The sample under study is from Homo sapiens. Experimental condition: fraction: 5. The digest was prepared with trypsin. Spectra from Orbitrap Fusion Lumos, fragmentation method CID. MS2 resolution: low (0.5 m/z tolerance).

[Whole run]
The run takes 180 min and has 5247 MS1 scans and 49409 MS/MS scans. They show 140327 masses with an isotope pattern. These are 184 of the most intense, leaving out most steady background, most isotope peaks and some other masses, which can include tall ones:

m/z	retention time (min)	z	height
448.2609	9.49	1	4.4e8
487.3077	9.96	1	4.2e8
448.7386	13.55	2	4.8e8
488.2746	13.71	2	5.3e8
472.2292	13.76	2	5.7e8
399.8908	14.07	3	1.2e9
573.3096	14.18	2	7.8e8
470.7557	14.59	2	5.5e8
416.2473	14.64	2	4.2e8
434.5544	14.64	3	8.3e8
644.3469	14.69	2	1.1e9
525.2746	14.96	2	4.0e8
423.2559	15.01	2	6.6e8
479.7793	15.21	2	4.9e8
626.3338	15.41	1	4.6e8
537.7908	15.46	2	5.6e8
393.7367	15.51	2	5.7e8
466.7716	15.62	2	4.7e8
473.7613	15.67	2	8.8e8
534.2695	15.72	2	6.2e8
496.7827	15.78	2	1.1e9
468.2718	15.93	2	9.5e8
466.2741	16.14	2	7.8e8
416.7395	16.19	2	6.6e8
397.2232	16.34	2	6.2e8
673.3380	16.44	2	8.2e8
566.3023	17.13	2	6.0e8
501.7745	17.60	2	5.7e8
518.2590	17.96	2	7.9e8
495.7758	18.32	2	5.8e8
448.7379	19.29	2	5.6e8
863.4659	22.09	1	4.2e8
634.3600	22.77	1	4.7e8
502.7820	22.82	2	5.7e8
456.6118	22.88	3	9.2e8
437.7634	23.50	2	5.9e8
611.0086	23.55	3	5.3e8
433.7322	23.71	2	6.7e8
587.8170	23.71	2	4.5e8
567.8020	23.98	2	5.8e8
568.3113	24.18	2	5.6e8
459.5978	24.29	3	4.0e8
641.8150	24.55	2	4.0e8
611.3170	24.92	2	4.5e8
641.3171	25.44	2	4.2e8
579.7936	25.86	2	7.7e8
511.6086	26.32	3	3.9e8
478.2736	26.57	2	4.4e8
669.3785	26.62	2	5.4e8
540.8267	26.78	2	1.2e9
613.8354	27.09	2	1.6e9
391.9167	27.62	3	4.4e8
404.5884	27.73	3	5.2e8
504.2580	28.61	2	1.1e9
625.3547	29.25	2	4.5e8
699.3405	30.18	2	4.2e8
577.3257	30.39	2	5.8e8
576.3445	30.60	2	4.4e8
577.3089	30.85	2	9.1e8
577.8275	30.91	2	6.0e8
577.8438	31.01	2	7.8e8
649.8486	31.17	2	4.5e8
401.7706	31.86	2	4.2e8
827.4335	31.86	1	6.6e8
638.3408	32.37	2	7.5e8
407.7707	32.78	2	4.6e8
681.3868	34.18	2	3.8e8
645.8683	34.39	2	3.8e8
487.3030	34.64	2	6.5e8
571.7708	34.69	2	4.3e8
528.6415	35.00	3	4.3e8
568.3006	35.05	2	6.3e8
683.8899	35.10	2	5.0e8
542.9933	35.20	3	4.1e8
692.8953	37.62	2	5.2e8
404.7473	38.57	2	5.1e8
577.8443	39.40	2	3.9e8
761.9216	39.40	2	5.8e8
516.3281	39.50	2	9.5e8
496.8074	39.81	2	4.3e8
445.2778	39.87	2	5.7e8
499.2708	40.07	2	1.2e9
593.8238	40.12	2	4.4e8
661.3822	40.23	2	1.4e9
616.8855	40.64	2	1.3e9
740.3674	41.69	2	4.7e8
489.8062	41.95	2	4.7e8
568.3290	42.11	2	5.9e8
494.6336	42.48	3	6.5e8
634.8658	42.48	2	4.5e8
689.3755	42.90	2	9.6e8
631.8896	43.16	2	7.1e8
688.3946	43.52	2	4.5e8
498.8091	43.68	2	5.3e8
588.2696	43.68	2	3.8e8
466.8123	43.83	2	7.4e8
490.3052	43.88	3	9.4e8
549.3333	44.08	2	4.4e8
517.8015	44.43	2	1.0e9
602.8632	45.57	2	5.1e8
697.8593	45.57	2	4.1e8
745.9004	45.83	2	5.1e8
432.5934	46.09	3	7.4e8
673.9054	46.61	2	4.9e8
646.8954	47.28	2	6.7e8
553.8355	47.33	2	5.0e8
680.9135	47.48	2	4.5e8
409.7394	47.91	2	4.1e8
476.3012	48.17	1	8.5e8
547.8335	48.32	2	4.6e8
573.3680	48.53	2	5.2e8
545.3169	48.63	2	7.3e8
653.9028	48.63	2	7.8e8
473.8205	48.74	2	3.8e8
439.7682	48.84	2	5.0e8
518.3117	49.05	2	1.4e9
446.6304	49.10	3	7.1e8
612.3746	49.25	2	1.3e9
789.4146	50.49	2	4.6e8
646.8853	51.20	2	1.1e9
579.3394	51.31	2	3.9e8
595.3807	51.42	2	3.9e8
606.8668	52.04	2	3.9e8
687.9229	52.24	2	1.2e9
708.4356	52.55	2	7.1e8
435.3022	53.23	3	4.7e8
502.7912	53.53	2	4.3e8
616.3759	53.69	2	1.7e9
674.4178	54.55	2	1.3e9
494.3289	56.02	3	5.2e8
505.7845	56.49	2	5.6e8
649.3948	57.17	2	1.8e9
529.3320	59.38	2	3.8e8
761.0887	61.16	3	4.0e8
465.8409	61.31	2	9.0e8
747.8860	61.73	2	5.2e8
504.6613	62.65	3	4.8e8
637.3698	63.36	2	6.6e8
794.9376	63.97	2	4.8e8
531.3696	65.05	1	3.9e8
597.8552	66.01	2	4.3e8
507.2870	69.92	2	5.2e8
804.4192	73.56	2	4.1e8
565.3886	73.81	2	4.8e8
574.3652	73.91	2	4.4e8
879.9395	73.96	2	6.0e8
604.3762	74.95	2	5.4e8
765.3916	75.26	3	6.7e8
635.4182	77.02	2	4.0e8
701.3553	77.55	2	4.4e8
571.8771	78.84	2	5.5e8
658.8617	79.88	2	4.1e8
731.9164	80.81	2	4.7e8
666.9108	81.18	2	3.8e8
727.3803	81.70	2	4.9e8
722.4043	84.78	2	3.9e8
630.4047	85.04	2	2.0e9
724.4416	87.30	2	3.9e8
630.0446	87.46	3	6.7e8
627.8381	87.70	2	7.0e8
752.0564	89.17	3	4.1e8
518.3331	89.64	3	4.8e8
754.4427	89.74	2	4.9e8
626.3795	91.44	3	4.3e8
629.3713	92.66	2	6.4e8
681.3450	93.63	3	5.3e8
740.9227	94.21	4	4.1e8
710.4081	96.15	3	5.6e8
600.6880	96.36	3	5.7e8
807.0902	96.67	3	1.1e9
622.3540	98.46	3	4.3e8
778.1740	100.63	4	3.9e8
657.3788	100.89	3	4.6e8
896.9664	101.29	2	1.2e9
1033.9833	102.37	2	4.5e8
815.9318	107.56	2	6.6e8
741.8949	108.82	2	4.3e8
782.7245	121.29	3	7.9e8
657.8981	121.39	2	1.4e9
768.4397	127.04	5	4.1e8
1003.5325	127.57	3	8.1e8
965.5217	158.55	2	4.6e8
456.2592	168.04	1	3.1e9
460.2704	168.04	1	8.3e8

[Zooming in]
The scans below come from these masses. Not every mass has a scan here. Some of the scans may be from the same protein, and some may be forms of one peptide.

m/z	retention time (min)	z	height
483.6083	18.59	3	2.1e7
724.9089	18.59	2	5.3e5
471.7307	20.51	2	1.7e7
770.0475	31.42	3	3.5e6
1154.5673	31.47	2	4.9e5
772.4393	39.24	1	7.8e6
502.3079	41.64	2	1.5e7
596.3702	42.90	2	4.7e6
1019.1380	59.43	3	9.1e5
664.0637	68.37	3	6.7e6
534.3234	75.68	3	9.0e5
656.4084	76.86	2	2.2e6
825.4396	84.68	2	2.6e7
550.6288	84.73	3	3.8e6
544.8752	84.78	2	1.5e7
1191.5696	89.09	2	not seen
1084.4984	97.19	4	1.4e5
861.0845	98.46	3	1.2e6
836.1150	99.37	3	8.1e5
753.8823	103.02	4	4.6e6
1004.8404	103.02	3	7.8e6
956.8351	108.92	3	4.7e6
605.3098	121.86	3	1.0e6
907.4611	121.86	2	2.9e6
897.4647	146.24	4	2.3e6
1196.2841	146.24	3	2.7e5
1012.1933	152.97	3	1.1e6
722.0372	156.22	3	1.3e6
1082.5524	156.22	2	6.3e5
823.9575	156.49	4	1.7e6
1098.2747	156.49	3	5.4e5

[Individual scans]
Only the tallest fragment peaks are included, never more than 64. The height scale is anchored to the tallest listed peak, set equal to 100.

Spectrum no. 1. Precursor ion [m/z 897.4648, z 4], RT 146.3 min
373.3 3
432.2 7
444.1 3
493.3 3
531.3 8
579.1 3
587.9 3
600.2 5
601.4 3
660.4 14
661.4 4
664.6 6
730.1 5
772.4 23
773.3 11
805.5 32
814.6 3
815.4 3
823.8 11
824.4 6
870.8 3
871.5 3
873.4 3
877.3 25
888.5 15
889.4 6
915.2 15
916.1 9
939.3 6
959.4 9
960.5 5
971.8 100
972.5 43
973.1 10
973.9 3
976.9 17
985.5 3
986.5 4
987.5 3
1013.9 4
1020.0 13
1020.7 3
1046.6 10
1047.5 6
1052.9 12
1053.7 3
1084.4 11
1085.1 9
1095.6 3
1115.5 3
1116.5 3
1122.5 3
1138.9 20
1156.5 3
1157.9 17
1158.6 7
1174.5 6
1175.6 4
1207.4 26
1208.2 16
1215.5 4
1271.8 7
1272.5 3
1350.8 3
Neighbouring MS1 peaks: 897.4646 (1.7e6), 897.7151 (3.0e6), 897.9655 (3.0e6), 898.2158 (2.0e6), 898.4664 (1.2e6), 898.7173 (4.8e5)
Fragment matches: 432.2 [y3], 531.3 [y4], 660.4 [y5], 888.5 [y7], 959.4 [y8], 1046.6 [y9], 1174.5 [y10], 587.9 [y10++], 985.5 [b8], 915.2 [b15++], 971.8 [b16++], 1020.0 [b17++], 1084.4 [b18++], 1157.9 [b19++], 1207.4 [b20++], 661.4 [y5 iso1], 889.4 [y7 iso1], 960.5 [y8 iso1], 1047.5 [y9 iso1], 1175.6 [y10 iso1]
Ranking:
1) (+229.16)-EAEGAQAVTQLMVDRLPQFVQSADLEVQER [99%]
From: AP-3 complex subunit delta-1 (AP3D1, O14617)

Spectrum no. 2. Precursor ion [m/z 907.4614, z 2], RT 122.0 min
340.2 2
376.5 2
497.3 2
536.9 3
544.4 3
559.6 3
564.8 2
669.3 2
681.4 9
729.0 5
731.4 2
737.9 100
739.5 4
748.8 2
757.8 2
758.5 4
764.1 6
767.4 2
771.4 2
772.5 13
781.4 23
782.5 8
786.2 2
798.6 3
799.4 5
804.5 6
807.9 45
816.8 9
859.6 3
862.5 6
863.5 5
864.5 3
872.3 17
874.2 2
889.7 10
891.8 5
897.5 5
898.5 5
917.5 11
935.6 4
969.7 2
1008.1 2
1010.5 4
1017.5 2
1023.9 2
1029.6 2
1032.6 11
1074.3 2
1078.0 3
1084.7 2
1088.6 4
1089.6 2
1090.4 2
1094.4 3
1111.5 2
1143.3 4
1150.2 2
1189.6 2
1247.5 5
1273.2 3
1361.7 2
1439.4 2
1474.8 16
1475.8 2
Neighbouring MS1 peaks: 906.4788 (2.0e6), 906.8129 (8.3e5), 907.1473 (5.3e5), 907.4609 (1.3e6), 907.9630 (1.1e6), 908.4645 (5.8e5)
Fragment matches: 340.2 [y3], 897.5 [y8], 1010.5 [y9], 804.5 [b5], 917.5 [b6], 1032.6 [b7], 1247.5 [b9], 1361.7 [b10], 1474.8 [b11], 889.7 [a6], 1475.8 [b11 iso1]
Ranking:
1) (+229.16)-LAQDFLDSQNLSAY [90%]
From: Dipeptidyl peptidase 3 (DPP3, Q9NY33)

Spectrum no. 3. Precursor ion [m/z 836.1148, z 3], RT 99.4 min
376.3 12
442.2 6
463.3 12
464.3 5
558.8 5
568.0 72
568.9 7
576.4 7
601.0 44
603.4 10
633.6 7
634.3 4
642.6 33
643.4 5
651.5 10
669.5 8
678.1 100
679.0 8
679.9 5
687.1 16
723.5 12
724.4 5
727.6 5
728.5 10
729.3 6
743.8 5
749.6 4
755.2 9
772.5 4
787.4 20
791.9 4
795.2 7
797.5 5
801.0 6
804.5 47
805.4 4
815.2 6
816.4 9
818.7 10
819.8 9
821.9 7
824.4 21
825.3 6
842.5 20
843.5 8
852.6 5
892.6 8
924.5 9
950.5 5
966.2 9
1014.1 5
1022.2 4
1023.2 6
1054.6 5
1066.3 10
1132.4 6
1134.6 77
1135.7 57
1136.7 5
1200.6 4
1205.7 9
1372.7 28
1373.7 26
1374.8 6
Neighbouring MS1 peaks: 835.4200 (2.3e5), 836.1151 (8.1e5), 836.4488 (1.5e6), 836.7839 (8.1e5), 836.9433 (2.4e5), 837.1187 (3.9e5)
Fragment matches: 376.3 [y1], 463.3 [y2], 576.4 [y3], 723.5 [y4], 852.6 [y5], 1134.6 [y8], 568.0 [y8++], 1205.7 [y9], 603.4 [y9++], 727.6 [y11++], 728.5 [b4], 842.5 [b5], 1200.6 [b8], 601.0 [b8++], 651.5 [b9++], 1372.7 [b10], 687.1 [b10++], 892.6 [b14++], 966.2 [b15++], 642.6 [b9-H2O++], 678.1 [b10-H2O++], 1066.3 [b17++ or y17-H2O++], 724.4 [y4 iso1], 729.3 [b4 iso1], 843.5 [b5 iso1], 1135.7 [y8 iso1], 1373.7 [b10 iso1]
Ranking:
1) (+229.16)-QEIQNPNFTAPGQEFLSK(+229.16) [99%]
From: Breast cancer type 2 susceptibility protein (BRCA2, P51587)

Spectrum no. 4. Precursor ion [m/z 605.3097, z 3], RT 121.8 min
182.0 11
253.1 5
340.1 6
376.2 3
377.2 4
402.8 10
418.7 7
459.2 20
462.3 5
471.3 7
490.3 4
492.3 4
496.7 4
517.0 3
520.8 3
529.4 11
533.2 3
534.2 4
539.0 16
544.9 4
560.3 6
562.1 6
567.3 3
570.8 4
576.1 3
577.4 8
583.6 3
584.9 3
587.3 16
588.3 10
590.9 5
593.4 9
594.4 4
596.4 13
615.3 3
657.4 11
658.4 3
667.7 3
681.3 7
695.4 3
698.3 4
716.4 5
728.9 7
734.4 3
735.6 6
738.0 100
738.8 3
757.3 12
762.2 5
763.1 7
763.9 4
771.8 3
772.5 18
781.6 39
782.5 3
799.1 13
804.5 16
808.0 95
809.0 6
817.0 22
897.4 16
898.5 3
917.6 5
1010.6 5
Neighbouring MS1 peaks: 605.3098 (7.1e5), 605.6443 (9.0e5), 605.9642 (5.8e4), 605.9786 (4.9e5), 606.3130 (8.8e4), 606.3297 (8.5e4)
Same neutral mass as scan 2, in a different charge state and at about the same time. The peaks in common include scan 2's b5, b6, y3, y8 and y9.
Fragment matches: 182.0 [y1], 253.1 [y2], 340.1 [y3], 567.3 [y5], 695.4 [y6], 897.4 [y8], 1010.6 [y9], 657.4 [b4], 804.5 [b5], 402.8 [b5++], 917.6 [b6], 459.2 [b6++], 738.0 [b11++], 781.6 [b12++], 817.0 [b13++], 772.5 [b12-H2O++], 808.0 [b13-H2O++], 658.4 [b4 iso1], 898.5 [y8 iso1]
Ranking:
1) (+229.16)-LAQDFLDSQNLSAY [90%]
From: Dipeptidyl peptidase 3 (DPP3, Q9NY33)

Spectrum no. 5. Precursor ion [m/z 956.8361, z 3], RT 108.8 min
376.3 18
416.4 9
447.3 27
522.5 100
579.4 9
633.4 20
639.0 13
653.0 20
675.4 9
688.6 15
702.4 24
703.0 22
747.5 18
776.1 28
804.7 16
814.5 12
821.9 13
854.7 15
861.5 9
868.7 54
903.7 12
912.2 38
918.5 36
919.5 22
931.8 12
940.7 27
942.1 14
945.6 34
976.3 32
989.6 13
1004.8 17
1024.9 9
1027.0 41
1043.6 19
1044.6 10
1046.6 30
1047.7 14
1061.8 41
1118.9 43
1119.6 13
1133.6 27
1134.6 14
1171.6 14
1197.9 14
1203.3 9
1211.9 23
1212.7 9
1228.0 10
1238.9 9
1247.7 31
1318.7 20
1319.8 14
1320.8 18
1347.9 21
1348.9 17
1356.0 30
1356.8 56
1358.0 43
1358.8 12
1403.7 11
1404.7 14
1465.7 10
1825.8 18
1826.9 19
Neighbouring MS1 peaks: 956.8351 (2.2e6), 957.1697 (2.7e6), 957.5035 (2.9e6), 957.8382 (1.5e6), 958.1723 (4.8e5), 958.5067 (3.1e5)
Fragment matches: 918.5 [y8], 1046.6 [y9], 1133.6 [y10], 1403.7 [y13], 702.4 [y13++], 1024.9 [y19++], 1465.7 [b12], 868.7 [b15++], 976.3 [b17++], 1347.9 [b24++], 1203.3 [b21-H2O++], 912.2 [b16++ or y17++], 919.5 [y8 iso1], 1047.7 [y9 iso1], 1134.6 [y10 iso1]
Ranking:
1) (+229.16)-LIYGSGLLGM(+15.99)QSGRGSQQWSAGTLR [90%]
From: WD repeat-containing protein 97 (WDR97, A6NE52)

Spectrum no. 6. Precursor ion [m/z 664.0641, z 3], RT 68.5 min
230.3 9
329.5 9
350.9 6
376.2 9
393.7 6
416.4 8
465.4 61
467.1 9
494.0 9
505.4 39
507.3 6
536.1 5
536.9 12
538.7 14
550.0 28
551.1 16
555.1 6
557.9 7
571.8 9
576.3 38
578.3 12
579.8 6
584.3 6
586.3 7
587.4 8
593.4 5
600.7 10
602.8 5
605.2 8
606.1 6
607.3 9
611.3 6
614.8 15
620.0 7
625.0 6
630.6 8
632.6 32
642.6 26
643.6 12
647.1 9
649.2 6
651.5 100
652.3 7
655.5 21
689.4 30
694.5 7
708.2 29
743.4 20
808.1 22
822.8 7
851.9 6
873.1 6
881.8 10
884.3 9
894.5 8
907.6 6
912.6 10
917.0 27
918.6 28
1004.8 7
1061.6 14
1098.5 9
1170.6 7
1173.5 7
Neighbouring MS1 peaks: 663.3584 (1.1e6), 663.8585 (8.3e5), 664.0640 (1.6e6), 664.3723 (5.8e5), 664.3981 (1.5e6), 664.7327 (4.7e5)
Fragment matches: 376.2 [y1], 505.4 [y2], 576.3 [y3], 689.4 [y4], 1004.8 [y7], 1061.6 [y8], 587.4 [b1], 465.4 [b4++], 651.5 [b8++], 708.2 [b9++], 743.4 [b10++], 808.1 [b11++], 579.8 [y9-H2O++], 912.6 [b4-NH3], 642.6 [b8-H2O++], 494.0 [b5++ or y7-H2O++]
Ranking:
1) (+229.16)-K(+229.16)VQDGLSDIAEK(+229.16) [99%]
From: Transcriptional regulator ATRX (ATRX, P46100)

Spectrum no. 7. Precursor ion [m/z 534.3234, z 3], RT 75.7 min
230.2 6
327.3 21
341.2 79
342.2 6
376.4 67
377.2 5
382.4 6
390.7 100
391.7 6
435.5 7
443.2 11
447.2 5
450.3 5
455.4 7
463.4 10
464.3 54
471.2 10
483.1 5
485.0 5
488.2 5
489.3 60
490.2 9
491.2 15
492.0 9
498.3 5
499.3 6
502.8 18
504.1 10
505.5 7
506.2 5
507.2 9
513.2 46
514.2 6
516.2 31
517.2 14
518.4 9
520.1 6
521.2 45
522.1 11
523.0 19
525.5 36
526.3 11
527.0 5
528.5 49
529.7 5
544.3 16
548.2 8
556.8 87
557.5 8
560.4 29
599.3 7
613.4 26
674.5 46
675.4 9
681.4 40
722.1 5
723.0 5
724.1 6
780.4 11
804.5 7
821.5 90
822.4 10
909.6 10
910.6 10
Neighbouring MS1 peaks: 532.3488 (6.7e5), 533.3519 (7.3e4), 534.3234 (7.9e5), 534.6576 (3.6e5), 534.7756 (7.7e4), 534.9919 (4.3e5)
Fragment matches: 376.4 [y1], 489.3 [y2], 560.4 [y3], 674.5 [y4], 821.5 [y5], 544.3 [b3], 681.4 [b4], 341.2 [b4++], 780.4 [b5], 390.7 [b5++], 464.3 [b6++], 521.2 [b7++], 556.8 [b8++], 613.4 [b9++], 804.5 [y5-NH3], 516.2 [a3], 528.5 [parent-H2O+++], 490.2 [y2 iso1], 675.4 [y4 iso1], 822.4 [y5 iso1]
Ranking:
1) (+229.16)-LSNHVFNALK(+229.16) [99%]
From: Serine/threonine-protein kinase RIO3 (RIOK3, O14730)

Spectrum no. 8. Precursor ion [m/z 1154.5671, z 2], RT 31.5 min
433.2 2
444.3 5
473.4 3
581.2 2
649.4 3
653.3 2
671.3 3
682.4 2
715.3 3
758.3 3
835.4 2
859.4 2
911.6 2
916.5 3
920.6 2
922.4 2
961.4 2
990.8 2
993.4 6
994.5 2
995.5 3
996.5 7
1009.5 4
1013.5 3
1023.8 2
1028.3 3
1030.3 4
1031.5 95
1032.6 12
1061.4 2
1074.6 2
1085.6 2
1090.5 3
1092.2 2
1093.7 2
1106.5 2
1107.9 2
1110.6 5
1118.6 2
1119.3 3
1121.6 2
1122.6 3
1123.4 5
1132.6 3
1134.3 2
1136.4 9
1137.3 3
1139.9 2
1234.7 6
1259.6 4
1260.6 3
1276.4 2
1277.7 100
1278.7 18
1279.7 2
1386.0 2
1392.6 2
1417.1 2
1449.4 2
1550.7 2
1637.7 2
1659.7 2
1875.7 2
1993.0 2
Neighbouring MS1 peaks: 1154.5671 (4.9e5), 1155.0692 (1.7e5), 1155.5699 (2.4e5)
Fragment matches: 433.2 [y2], 649.4 [y4], 922.4 [y7], 1009.5 [y8], 1277.7 [y11], 1637.7 [y15], 996.5 [y18++], 671.3 [b4], 758.3 [b5], 859.4 [b6], 916.5 [b7], 1031.5 [b8], 1106.5 [y9-NH3], 1259.6 [y11-H2O], 653.3 [b4-H2O], 1013.5 [b8-H2O], 1110.6 [b9-H2O], 1032.6 [b8 iso1], 1278.7 [y11 iso1]
Ranking:
1) (+229.16)-SPQESTGDPGNSSSVSEGK(+229.16) [99%]
From: Zinc finger transcription factor Trps1 (TRPS1, Q9UHF7)

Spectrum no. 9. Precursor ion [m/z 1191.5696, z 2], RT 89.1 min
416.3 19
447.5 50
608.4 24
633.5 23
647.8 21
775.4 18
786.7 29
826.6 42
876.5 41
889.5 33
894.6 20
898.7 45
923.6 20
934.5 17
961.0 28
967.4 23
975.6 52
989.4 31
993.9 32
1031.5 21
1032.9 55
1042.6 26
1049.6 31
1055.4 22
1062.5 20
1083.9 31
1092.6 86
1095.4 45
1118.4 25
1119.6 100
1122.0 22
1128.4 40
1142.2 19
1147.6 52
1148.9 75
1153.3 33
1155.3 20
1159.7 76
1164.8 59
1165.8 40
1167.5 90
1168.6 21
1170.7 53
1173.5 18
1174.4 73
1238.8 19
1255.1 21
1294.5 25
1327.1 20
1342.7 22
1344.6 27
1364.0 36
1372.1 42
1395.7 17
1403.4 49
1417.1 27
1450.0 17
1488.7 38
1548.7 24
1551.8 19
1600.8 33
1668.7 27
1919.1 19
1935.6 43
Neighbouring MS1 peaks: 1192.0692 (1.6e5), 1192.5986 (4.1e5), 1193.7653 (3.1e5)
Fragment matches: 447.5 [y2], 923.6 [y6], 1488.7 [y11], 826.6 [y12++], 416.3 [b2], 894.6 [b6], 1128.4 [b8], 1935.6 [b15], 876.5 [b6-H2O], 1167.5 [b9-H2O], 1168.6 [b9-H2O iso1]
Ranking:
1) (+229.16)-EGITTYFSGNC(+57.02)TMEDAK(+229.16) [99%]
From: Dipeptidyl peptidase 3 (DPP3, Q9NY33)

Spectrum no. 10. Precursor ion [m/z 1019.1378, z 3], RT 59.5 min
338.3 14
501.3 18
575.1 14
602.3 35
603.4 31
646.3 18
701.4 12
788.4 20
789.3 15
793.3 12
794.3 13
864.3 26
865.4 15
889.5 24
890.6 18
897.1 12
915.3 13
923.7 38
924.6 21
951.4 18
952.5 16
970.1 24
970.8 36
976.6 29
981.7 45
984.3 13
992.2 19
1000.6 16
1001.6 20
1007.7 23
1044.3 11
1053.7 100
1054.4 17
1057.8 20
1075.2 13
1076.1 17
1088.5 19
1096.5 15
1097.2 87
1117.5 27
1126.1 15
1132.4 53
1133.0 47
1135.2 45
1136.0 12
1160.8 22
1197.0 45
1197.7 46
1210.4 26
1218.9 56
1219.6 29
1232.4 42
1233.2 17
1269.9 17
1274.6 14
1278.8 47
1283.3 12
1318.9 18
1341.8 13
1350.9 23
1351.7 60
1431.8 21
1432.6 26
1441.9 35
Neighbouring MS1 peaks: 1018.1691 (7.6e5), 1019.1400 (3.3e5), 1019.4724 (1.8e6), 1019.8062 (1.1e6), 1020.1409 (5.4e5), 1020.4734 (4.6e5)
Fragment matches: 338.3 [y2], 501.3 [y3], 602.3 [y4], 701.4 [y5], 788.4 [y6], 889.5 [y7], 1117.5 [y9], 1431.8 [y12], 923.7 [y14++], 1096.5 [y18++], 1132.4 [y19++], 1197.0 [y20++], 1232.4 [y21++], 793.3 [b8], 864.3 [b9], 951.4 [b10], 1210.4 [b13], 970.1 [b18++], 575.1 [b6-H2O], 646.3 [b7-H2O], 1075.2 [b20-H2O++], 1350.9 [b25-H2O++], 865.4 [b9 iso1]
Ranking:
1) (+42.01)-SGSM(+15.99)ATAEASGSDGK(+229.16)GQEVETSVTYYR [99%]
From: Cytochrome b5 type B (CYB5B, O43169)

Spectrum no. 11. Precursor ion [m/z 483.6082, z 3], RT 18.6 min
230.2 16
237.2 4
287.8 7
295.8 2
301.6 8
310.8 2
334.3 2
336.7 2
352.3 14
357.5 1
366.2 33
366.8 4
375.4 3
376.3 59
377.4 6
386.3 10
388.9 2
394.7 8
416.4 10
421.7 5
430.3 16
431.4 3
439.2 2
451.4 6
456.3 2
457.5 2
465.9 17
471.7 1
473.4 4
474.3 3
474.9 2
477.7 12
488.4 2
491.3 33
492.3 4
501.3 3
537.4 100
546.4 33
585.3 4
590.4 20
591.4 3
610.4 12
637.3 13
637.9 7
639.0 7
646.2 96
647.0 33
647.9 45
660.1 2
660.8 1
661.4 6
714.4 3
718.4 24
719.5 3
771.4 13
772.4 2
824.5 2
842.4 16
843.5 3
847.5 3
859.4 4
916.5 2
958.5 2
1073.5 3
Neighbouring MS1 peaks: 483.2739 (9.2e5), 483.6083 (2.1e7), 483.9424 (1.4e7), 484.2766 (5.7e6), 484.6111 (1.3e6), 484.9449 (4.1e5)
Fragment matches: 376.3 [y1], 491.3 [y2], 590.4 [y3], 661.4 [y4], 718.4 [y5], 847.5 [y6], 301.6 [b3++], 366.2 [b4++], 394.7 [b5++], 859.4 [b6], 430.3 [b6++], 1073.5 [b8], 537.4 [b8++], 456.3 [b2-NH3], 585.3 [b3-NH3], 714.4 [b4-NH3], 771.4 [b5-NH3], 842.4 [b6-NH3], 477.7 [parent-H2O+++], 377.4 [y1 iso1], 492.3 [y2 iso1], 591.4 [y3 iso1], 719.5 [y5 iso1], 772.4 [b5-NH3 iso1], 843.5 [b6-NH3 iso1]
Ranking:
1) (+229.16)-SREEGAVDK(+229.16) [99%]
From: Condensin-2 complex subunit G2 (NCAPG2, Q86XI2)

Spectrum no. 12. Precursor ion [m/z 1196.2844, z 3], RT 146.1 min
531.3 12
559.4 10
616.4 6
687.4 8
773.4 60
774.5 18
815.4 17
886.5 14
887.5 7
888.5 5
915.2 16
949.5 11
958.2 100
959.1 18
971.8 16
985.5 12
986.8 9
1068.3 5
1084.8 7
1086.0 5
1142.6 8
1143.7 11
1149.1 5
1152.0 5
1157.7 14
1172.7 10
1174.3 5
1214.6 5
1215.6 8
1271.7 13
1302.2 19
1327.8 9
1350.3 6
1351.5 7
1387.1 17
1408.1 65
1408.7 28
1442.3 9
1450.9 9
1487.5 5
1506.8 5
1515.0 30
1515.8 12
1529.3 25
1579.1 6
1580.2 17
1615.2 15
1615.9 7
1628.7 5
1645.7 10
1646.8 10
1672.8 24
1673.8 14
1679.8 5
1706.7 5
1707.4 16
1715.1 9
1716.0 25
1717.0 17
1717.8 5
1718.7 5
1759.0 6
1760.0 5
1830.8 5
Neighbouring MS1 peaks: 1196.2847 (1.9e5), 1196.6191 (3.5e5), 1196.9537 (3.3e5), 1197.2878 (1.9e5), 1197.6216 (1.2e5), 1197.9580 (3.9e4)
Same neutral mass as scan 1, at another charge and at about the same time. Recurring here: scan 1's b8, b15++, b16++, b19++ and y4.
Fragment matches: 531.3 [y4], 773.4 [y6], 1645.7 [y14], 1759.0 [y15], 958.2 [y16++], 1351.5 [y23++], 1387.1 [y24++], 1450.9 [y25++], 1515.0 [y27++], 1615.2 [y29++], 559.4 [b3], 616.4 [b4], 687.4 [b5], 815.4 [b6], 886.5 [b7], 985.5 [b8], 1214.6 [b10], 1327.8 [b11], 1672.8 [b14], 915.2 [b15++], 971.8 [b16++], 1157.7 [b19++], 1271.7 [b21++], 1350.3 [b23++], 1408.1 [b24++], 1529.3 [b26++], 1628.7 [y14-NH3], 774.5 [y6 iso1], 887.5 [b7 iso1], 1646.8 [y14 iso1], 1673.8 [b14 iso1], 1760.0 [y15 iso1]
Ranking:
1) (+229.16)-EAEGAQAVTQLMVDRLPQFVQSADLEVQER [99%]
From: AP-3 complex subunit delta-1 (AP3D1, O14617)

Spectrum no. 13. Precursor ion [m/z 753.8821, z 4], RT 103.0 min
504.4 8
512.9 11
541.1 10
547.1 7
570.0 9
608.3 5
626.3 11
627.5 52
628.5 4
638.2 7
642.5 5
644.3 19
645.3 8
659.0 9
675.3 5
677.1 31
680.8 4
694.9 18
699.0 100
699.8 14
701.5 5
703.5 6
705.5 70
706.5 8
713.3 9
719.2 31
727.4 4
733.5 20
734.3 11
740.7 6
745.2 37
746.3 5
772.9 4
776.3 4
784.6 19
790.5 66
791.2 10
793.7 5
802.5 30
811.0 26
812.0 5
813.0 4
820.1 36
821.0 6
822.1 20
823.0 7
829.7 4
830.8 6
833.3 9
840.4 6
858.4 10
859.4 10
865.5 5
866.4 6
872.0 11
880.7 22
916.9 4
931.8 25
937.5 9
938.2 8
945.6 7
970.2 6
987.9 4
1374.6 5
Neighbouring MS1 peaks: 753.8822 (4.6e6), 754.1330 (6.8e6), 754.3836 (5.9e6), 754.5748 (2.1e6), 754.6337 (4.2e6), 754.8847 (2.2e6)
Fragment matches: 733.5 [y4], 512.9 [y7++], 570.0 [y8++], 627.5 [y9++], 677.1 [y10++], 705.5 [y11++], 820.1 [y13++], 719.2 [y17+++], 790.5 [y19+++], 644.3 [b6], 745.2 [b7], 858.4 [b8], 1374.6 [b12], 802.5 [b14++], 880.7 [b16++], 811.0 [y13-H2O++], 626.3 [b6-H2O], 840.4 [b8-H2O], 822.1 [b15-H2O++], 645.3 [b6 iso1], 746.3 [b7 iso1]
Ranking:
1) TTPTGWTLDQC(+57.02)IQTGVDNPGHPFIK(+229.16) [99%]
From: Creatine kinase U-type, mitochondrial (CKMT1A, P12532)

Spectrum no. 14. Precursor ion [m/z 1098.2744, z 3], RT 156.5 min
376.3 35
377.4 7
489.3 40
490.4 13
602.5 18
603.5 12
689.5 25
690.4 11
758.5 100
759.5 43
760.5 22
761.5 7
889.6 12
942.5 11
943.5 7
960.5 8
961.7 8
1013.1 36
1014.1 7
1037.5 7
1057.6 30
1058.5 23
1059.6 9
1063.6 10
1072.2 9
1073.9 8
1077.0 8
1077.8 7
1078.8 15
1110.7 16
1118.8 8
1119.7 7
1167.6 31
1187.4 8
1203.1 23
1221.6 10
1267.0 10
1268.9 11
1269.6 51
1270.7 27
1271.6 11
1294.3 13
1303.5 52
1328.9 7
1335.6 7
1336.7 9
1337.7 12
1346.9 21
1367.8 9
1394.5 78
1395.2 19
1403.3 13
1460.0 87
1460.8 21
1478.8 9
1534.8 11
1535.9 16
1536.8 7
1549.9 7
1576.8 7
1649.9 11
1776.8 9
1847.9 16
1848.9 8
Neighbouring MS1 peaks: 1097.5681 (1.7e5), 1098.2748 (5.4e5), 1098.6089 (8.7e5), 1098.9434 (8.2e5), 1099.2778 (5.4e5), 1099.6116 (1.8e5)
Fragment matches: 376.3 [y1], 489.3 [y2], 602.5 [y3], 689.5 [y4], 760.5 [y5], 889.6 [y6], 960.5 [y7], 1073.9 [y8], 1013.1 [y18++], 1118.8 [y20++], 758.5 [b5], 942.5 [b7], 1057.6 [b8], 1269.6 [b10], 1534.8 [b13], 1037.5 [b19++], 1110.7 [b20++], 1203.1 [b22++], 1267.0 [b23++], 377.4 [y1 iso1], 490.4 [y2 iso1], 690.4 [y4 iso1], 759.5 [b5 iso1], 761.5 [y5 iso1], 1058.5 [b8 iso1], 1270.7 [b10 iso1]
Ranking:
1) (+229.16)-TVTQVPSDPDPPAPLAEGAFLAEASLLK(+229.16) [90%]
From: Zinc finger protein 687 (ZNF687, Q8N1G0)

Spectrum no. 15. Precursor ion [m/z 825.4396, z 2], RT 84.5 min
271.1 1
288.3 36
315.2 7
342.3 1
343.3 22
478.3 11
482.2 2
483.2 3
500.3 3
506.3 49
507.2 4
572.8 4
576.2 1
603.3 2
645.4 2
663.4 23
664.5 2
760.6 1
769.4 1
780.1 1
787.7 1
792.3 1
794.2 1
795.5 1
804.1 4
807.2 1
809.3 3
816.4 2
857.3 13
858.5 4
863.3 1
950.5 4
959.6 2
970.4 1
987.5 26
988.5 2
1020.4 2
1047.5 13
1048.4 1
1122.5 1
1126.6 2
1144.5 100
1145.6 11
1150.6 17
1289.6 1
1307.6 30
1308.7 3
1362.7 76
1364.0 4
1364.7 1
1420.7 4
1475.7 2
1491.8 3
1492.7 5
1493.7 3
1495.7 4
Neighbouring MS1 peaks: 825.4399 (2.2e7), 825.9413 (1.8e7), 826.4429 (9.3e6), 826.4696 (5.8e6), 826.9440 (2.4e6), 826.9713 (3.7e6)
Fragment matches: 288.3 [y2], 500.3 [y4], 663.4 [y5], 950.5 [y8], 1047.5 [y9], 1144.5 [y10], 572.8 [y10++], 1307.6 [y11], 343.3 [b1], 506.3 [b2], 603.3 [b3], 858.5 [b6], 987.5 [b7], 1150.6 [b8], 1362.7 [b10], 1475.7 [b11], 483.2 [y4-NH3], 1126.6 [y10-H2O], 1289.6 [y11-H2O], 769.4 [b5-H2O], 315.2 [a1], 478.3 [a2], 816.4 [parent-H2O++], 507.2 [b2 iso1], 664.5 [y5 iso1], 988.5 [b7 iso1], 1048.4 [y9 iso1], 1145.6 [y10 iso1], 1308.7 [y11 iso1]
Ranking:
1) (+229.16)-LYPPSAEYPDLR [99%]
From: Creatine kinase U-type, mitochondrial (CKMT1A, P12532)

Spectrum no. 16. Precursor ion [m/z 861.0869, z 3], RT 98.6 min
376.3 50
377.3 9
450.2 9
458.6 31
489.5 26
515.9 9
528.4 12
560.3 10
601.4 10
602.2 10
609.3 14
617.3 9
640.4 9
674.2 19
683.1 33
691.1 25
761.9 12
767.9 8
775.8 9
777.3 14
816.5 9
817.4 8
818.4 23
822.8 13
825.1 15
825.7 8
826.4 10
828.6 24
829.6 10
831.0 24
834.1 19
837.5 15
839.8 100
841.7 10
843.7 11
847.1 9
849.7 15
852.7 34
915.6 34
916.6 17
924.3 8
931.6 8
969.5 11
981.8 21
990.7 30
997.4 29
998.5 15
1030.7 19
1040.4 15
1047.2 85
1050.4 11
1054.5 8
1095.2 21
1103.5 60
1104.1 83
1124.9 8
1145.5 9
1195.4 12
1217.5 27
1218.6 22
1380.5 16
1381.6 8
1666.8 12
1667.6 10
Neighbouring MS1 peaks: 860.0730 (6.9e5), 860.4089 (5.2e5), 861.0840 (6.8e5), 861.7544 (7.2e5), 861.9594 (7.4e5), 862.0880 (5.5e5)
Fragment matches: 376.3 [y1], 489.5 [y2], 602.2 [y3], 818.4 [y5], 915.6 [y6], 458.6 [y6++], 1030.7 [y7], 515.9 [y7++], 601.4 [y9++], 683.1 [y10++], 617.3 [b3], 777.3 [b4], 997.4 [b6], 1054.5 [b7], 1217.5 [b8], 1380.5 [b9], 691.1 [b9++], 1666.8 [b12], 834.1 [b12++], 990.7 [b15++], 1047.2 [b16++], 1103.5 [b17++], 825.1 [b12-H2O++], 825.7 [b12-NH3++], 969.5 [a6], 377.3 [y1 iso1], 916.6 [y6 iso1], 998.5 [b6 iso1], 1218.6 [b8 iso1], 1381.6 [b9 iso1], 1667.6 [b12 iso1]
Ranking:
1) (+229.16)-C(+57.02)NIC(+57.02)GYGYYGNDPTDLIK(+229.16) [99%]
From: Zinc finger transcription factor Trps1 (TRPS1, Q9UHF7)

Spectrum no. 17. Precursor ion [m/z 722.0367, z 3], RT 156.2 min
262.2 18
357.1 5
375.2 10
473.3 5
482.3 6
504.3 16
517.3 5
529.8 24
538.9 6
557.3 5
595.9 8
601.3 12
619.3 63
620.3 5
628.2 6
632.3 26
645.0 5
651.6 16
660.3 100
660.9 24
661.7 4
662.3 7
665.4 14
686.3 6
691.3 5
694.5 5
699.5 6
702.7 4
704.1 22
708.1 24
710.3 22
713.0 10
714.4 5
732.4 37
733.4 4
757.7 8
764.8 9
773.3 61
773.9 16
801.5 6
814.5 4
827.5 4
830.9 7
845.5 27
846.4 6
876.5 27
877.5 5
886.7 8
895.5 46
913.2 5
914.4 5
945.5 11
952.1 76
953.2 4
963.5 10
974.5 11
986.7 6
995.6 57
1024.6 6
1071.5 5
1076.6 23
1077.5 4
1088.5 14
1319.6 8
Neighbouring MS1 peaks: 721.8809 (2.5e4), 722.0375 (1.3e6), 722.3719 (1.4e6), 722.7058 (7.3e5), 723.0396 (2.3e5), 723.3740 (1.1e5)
Fragment matches: 262.2 [y2], 375.2 [y3], 504.3 [y4], 619.3 [y5], 732.4 [y6], 845.5 [y7], 974.5 [y8], 1088.5 [y9], 645.0 [y11++], 517.3 [b3], 632.3 [b4], 876.5 [b6], 963.5 [b7], 1076.6 [b8], 538.9 [b8++], 595.9 [b9++], 1319.6 [b10], 660.3 [b10++], 773.3 [b12++], 830.9 [b13++], 895.5 [b14++], 952.1 [b15++], 995.6 [b16++], 714.4 [y6-H2O], 827.5 [y7-H2O], 1071.5 [y9-NH3], 945.5 [b7-H2O], 529.8 [b8-H2O++], 651.6 [b10-H2O++], 708.1 [b11-H2O++], 601.3 [y10++ or y5-H2O], 620.3 [y5 iso1], 733.4 [y6 iso1], 846.4 [y7 iso1], 877.5 [b6 iso1], 1077.5 [b8 iso1]
Ranking:
1) (+229.16)-EASDPFSLNELLDELSR [99%]
From: Condensin-2 complex subunit G2 (NCAPG2, Q86XI2)

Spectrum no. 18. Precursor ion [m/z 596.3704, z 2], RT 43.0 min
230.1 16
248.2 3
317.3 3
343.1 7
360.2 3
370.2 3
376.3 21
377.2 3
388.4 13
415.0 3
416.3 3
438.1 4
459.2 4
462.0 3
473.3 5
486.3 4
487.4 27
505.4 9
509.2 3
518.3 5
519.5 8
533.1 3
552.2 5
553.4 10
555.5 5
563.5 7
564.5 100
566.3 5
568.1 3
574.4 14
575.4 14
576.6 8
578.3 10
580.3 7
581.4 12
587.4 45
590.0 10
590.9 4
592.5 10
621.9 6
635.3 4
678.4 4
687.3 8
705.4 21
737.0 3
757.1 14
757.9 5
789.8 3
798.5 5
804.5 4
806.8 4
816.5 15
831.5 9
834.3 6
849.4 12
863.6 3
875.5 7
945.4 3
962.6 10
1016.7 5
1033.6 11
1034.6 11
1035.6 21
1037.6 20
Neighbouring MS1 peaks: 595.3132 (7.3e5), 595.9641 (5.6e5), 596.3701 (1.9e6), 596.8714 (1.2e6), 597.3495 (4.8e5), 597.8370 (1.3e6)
Fragment matches: 376.3 [y1], 505.4 [y2], 592.5 [y3], 705.4 [y4], 804.5 [y5], 875.5 [y6], 317.3 [b1], 388.4 [b2], 487.4 [b3], 816.5 [b6], 574.4 [y3-H2O], 575.4 [y3-NH3], 370.2 [b2-H2O], 798.5 [b6-H2O], 360.2 [a2], 587.4 [parent-H2O++], 377.2 [y1 iso1]
Ranking:
1) (+229.16)-SAVLSEK(+229.16) [99%]
From: Zinc finger transcription factor Trps1 (TRPS1, Q9UHF7)

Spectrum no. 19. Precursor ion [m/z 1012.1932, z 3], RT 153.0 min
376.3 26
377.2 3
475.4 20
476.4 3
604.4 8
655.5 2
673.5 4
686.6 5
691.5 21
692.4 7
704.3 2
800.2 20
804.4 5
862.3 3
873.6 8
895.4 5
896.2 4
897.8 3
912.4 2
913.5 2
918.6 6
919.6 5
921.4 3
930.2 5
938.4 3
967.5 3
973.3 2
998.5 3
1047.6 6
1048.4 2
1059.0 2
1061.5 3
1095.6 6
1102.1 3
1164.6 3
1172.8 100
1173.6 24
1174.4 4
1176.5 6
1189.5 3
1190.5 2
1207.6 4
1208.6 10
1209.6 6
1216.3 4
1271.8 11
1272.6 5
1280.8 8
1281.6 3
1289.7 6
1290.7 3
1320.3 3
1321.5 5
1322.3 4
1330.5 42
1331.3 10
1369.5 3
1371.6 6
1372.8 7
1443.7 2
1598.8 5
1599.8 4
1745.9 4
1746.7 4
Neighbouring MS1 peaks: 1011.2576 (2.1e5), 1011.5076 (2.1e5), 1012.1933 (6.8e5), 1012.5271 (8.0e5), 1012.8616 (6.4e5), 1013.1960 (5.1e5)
Fragment matches: 376.3 [y1], 475.4 [y2], 604.4 [y3], 691.5 [y4], 918.6 [y6], 1047.6 [y7], 1289.7 [y9], 895.4 [b6], 1095.6 [b8], 1208.6 [b9], 1371.6 [b10], 1598.8 [b12], 800.2 [b12++], 1745.9 [b13], 873.6 [b13++], 930.2 [b14++], 1172.8 [b18++], 1216.3 [b19++], 1280.8 [b20++], 1330.5 [b21++], 673.5 [y4-H2O], 1271.8 [b20-H2O++], 377.2 [y1 iso1], 476.4 [y2 iso1], 692.4 [y4 iso1], 1048.4 [y7 iso1], 1209.6 [b9 iso1], 1290.7 [y9 iso1], 1599.8 [b12 iso1], 1746.7 [b13 iso1]
Ranking:
1) (+229.16)-SEGYNDLSLYNLFLEENISEVK(+229.16) [99%]
From: Pannexin-1 (PANX1, Q96RD7)

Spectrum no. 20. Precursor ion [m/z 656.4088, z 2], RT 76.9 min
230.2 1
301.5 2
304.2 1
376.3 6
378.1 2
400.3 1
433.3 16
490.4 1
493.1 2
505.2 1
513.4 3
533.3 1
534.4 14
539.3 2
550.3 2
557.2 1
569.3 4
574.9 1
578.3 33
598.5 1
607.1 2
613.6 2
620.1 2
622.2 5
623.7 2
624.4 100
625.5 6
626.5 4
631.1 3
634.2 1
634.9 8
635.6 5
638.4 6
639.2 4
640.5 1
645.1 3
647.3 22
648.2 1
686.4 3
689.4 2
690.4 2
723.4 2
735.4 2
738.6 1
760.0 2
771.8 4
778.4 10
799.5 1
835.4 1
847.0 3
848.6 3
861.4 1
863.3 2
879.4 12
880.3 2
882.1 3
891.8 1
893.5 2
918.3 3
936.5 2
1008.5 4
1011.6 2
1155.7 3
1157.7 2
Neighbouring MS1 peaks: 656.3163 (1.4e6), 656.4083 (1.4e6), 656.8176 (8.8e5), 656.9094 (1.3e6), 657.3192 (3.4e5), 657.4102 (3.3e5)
Fragment matches: 376.3 [y1], 686.4 [y3], 513.4 [b3], 936.5 [b6], 647.3 [parent-H2O++]
Ranking:
1) (+229.16)-AVLIM(+15.99)YK(+229.16) [90%]
From: AP-3 complex subunit delta-1 (AP3D1, O14617)

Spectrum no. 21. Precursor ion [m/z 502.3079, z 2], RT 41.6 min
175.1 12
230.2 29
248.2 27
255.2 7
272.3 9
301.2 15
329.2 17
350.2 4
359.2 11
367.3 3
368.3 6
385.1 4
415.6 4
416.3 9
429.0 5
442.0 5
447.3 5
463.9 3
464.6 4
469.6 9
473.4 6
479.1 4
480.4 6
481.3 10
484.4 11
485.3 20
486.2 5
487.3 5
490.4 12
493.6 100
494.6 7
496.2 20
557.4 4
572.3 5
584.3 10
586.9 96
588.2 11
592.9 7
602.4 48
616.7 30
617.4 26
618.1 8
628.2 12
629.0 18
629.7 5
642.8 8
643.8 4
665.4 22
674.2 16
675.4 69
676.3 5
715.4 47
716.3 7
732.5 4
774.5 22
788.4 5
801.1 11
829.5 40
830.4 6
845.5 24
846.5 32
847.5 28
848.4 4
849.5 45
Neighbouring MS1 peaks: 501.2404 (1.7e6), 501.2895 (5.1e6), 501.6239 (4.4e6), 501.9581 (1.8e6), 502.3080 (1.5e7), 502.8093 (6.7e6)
Fragment matches: 175.1 [y1], 675.4 [y6], 329.2 [b1], 416.3 [b2], 602.4 [b4], 715.4 [b5], 829.5 [b6], 385.1 [y3-NH3], 485.3 [b3-H2O], 584.3 [b4-H2O], 301.2 [a1], 493.6 [parent-H2O++], 486.2 [b3-H2O iso1], 676.3 [y6 iso1], 716.3 [b5 iso1], 830.4 [b6 iso1]
Ranking:
1) (+229.16)-VSSVLNR [70%]
From: Nuclear receptor 2C2-associated protein (NR2C2AP, Q86WQ0), if the peptide is right

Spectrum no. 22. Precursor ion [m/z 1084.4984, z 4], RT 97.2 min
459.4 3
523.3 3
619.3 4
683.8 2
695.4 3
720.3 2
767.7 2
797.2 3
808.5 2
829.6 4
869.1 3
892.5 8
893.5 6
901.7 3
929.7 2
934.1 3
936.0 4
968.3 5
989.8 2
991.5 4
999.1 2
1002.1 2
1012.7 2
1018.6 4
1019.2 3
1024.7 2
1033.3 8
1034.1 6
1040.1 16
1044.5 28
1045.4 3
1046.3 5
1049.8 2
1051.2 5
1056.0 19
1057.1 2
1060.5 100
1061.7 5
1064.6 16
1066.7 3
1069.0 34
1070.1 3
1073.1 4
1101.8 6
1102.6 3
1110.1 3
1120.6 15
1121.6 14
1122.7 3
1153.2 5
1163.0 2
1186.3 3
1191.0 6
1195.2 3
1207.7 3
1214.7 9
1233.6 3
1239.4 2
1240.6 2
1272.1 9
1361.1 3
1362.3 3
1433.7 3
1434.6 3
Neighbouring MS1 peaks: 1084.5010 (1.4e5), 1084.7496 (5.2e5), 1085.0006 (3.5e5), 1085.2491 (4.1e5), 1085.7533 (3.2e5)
Fragment matches: 523.3 [y2], 695.4 [y4], 619.3 [b3], 720.3 [b4], 892.5 [b6], 991.5 [b7], 1120.6 [b8], 1433.7 [b11], 1101.8 [y15-H3PO4++], 1186.3 [b19-H3PO4++], 1040.1 [y22+++ or y23-H3PO4+++], 1060.5 [parent-H3PO4++++], 893.5 [b6 iso1], 1434.6 [b11 iso1]
Ranking:
1) (+229.16)-EFITGDVEPTDAESEWHS(+79.97)ENEEEEK(+229.16)LAGDM(+15.99)K(+229.16) [75%]
2) (+229.16)-EFITGDVEPTDAES(+79.97)EWHSENEEEEK(+229.16)LAGDM(+15.99)K(+229.16) [20%]
The peaks do not settle the modification site.
From: Nucleosome assembly protein 1-like 4 (NAP1L4, Q99733)

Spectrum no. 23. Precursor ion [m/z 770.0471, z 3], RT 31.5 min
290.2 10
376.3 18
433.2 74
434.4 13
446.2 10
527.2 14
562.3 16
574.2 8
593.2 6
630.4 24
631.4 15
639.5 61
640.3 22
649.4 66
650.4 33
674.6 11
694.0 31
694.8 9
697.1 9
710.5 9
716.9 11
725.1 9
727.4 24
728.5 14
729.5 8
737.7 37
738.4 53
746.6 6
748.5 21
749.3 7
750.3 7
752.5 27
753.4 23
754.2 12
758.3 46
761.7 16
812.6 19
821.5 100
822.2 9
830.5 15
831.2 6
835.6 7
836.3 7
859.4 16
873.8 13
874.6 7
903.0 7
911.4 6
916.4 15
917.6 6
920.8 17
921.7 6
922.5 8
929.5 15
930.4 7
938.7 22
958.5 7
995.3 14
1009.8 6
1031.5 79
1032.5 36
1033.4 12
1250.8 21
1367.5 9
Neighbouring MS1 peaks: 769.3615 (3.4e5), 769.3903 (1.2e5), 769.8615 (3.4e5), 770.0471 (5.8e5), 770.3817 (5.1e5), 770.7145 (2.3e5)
Same neutral mass as scan 8, at another charge and at about the same time. Shared peaks include scan 8's b5, b6, b7, b8, y2, y4 and y7.
Fragment matches: 376.3 [y1], 433.2 [y2], 649.4 [y4], 748.5 [y5], 835.6 [y6], 922.5 [y7], 639.5 [y11++], 697.1 [y12++], 758.3 [b5], 859.4 [b6], 916.4 [b7], 1031.5 [b8], 593.2 [b10++], 694.0 [b12++], 737.7 [b13++], 830.5 [b15++], 873.8 [b16++], 938.7 [b17++], 630.4 [y11-H2O++], 821.5 [b15-H2O++], 929.5 [b17-H2O++], 562.3 [y3 or y9++], 434.4 [y2 iso1], 749.3 [y5 iso1], 917.6 [b7 iso1], 1032.5 [b8 iso1]
Ranking:
1) (+229.16)-SPQESTGDPGNSSSVSEGK(+229.16) [99%]
From: Zinc finger transcription factor Trps1 (TRPS1, Q9UHF7)

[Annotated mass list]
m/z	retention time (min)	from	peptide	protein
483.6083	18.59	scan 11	(+229.16)-SREEGAVDK(+229.16)	NCAPG2
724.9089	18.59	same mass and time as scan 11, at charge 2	(+229.16)-SREEGAVDK(+229.16)	NCAPG2
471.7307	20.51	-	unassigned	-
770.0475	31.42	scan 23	(+229.16)-SPQESTGDPGNSSSVSEGK(+229.16)	TRPS1
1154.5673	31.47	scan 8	(+229.16)-SPQESTGDPGNSSSVSEGK(+229.16)	TRPS1
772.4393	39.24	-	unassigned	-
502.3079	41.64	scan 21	(+229.16)-VSSVLNR (uncertain)	NR2C2AP, if the peptide is right
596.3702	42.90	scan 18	(+229.16)-SAVLSEK(+229.16)	TRPS1
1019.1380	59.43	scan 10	(+42.01)-SGSM(+15.99)ATAEASGSDGK(+229.16)GQEVETSVTYYR	CYB5B
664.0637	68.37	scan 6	(+229.16)-K(+229.16)VQDGLSDIAEK(+229.16)	ATRX
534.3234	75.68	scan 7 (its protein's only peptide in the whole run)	(+229.16)-LSNHVFNALK(+229.16)	RIOK3 (rests on one peptide)
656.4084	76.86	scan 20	(+229.16)-AVLIM(+15.99)YK(+229.16)	AP3D1
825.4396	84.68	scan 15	(+229.16)-LYPPSAEYPDLR	CKMT1A
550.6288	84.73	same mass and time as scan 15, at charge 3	(+229.16)-LYPPSAEYPDLR	CKMT1A
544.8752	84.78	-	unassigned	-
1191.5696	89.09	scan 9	(+229.16)-EGITTYFSGNC(+57.02)TMEDAK(+229.16)	DPP3
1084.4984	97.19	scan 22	(+229.16)-EFITGDVEPTDAESEWHS(+79.97)ENEEEEK(+229.16)LAGDM(+15.99)K(+229.16) (site uncertain)	NAP1L4
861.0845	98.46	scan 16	(+229.16)-C(+57.02)NIC(+57.02)GYGYYGNDPTDLIK(+229.16)	TRPS1
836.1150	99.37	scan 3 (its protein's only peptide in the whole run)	(+229.16)-QEIQNPNFTAPGQEFLSK(+229.16)	BRCA2 (rests on one peptide)
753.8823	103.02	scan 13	TTPTGWTLDQC(+57.02)IQTGVDNPGHPFIK(+229.16)	CKMT1A
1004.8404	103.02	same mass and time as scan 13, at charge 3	TTPTGWTLDQC(+57.02)IQTGVDNPGHPFIK(+229.16)	CKMT1A
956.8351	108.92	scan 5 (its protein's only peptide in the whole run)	(+229.16)-LIYGSGLLGM(+15.99)QSGRGSQQWSAGTLR	WDR97 (rests on one peptide)
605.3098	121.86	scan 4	(+229.16)-LAQDFLDSQNLSAY	DPP3
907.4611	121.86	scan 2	(+229.16)-LAQDFLDSQNLSAY	DPP3
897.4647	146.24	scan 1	(+229.16)-EAEGAQAVTQLMVDRLPQFVQSADLEVQER	AP3D1
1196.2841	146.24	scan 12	(+229.16)-EAEGAQAVTQLMVDRLPQFVQSADLEVQER	AP3D1
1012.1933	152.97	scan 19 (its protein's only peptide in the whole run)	(+229.16)-SEGYNDLSLYNLFLEENISEVK(+229.16)	PANX1 (rests on one peptide)
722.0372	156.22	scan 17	(+229.16)-EASDPFSLNELLDELSR	NCAPG2
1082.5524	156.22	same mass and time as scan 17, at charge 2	(+229.16)-EASDPFSLNELLDELSR	NCAPG2
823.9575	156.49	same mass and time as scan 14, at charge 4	(+229.16)-TVTQVPSDPDPPAPLAEGAFLAEASLLK(+229.16)	ZNF687
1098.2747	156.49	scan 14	(+229.16)-TVTQVPSDPDPPAPLAEGAFLAEASLLK(+229.16)	ZNF687

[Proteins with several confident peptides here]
- Scans 1, 12 and 20: 2 peptides of AP-3 complex subunit delta-1 (AP3D1, O14617). These scans cover residues 166-172 and 542-571 of its 1153 residues.
- Scans 2, 4 and 9: 2 peptides of Dipeptidyl peptidase 3 (DPP3, Q9NY33). These scans cover residues 166-196 of its 737 residues.
- Scans 8, 16, 18 and 23: 3 peptides of Zinc finger transcription factor Trps1 (TRPS1, Q9UHF7). These scans cover residues 77-83, 224-241 and 1041-1059 of its 1281 residues.
- Scans 11 and 17: 2 peptides of Condensin-2 complex subunit G2 (NCAPG2, Q86XI2). These scans cover residues 28-44 and 696-704 of its 1143 residues.
- Scans 13 and 15: 2 peptides of Creatine kinase U-type, mitochondrial (CKMT1A, P12532). These scans cover residues 46-57 and 79-103 of its 417 residues.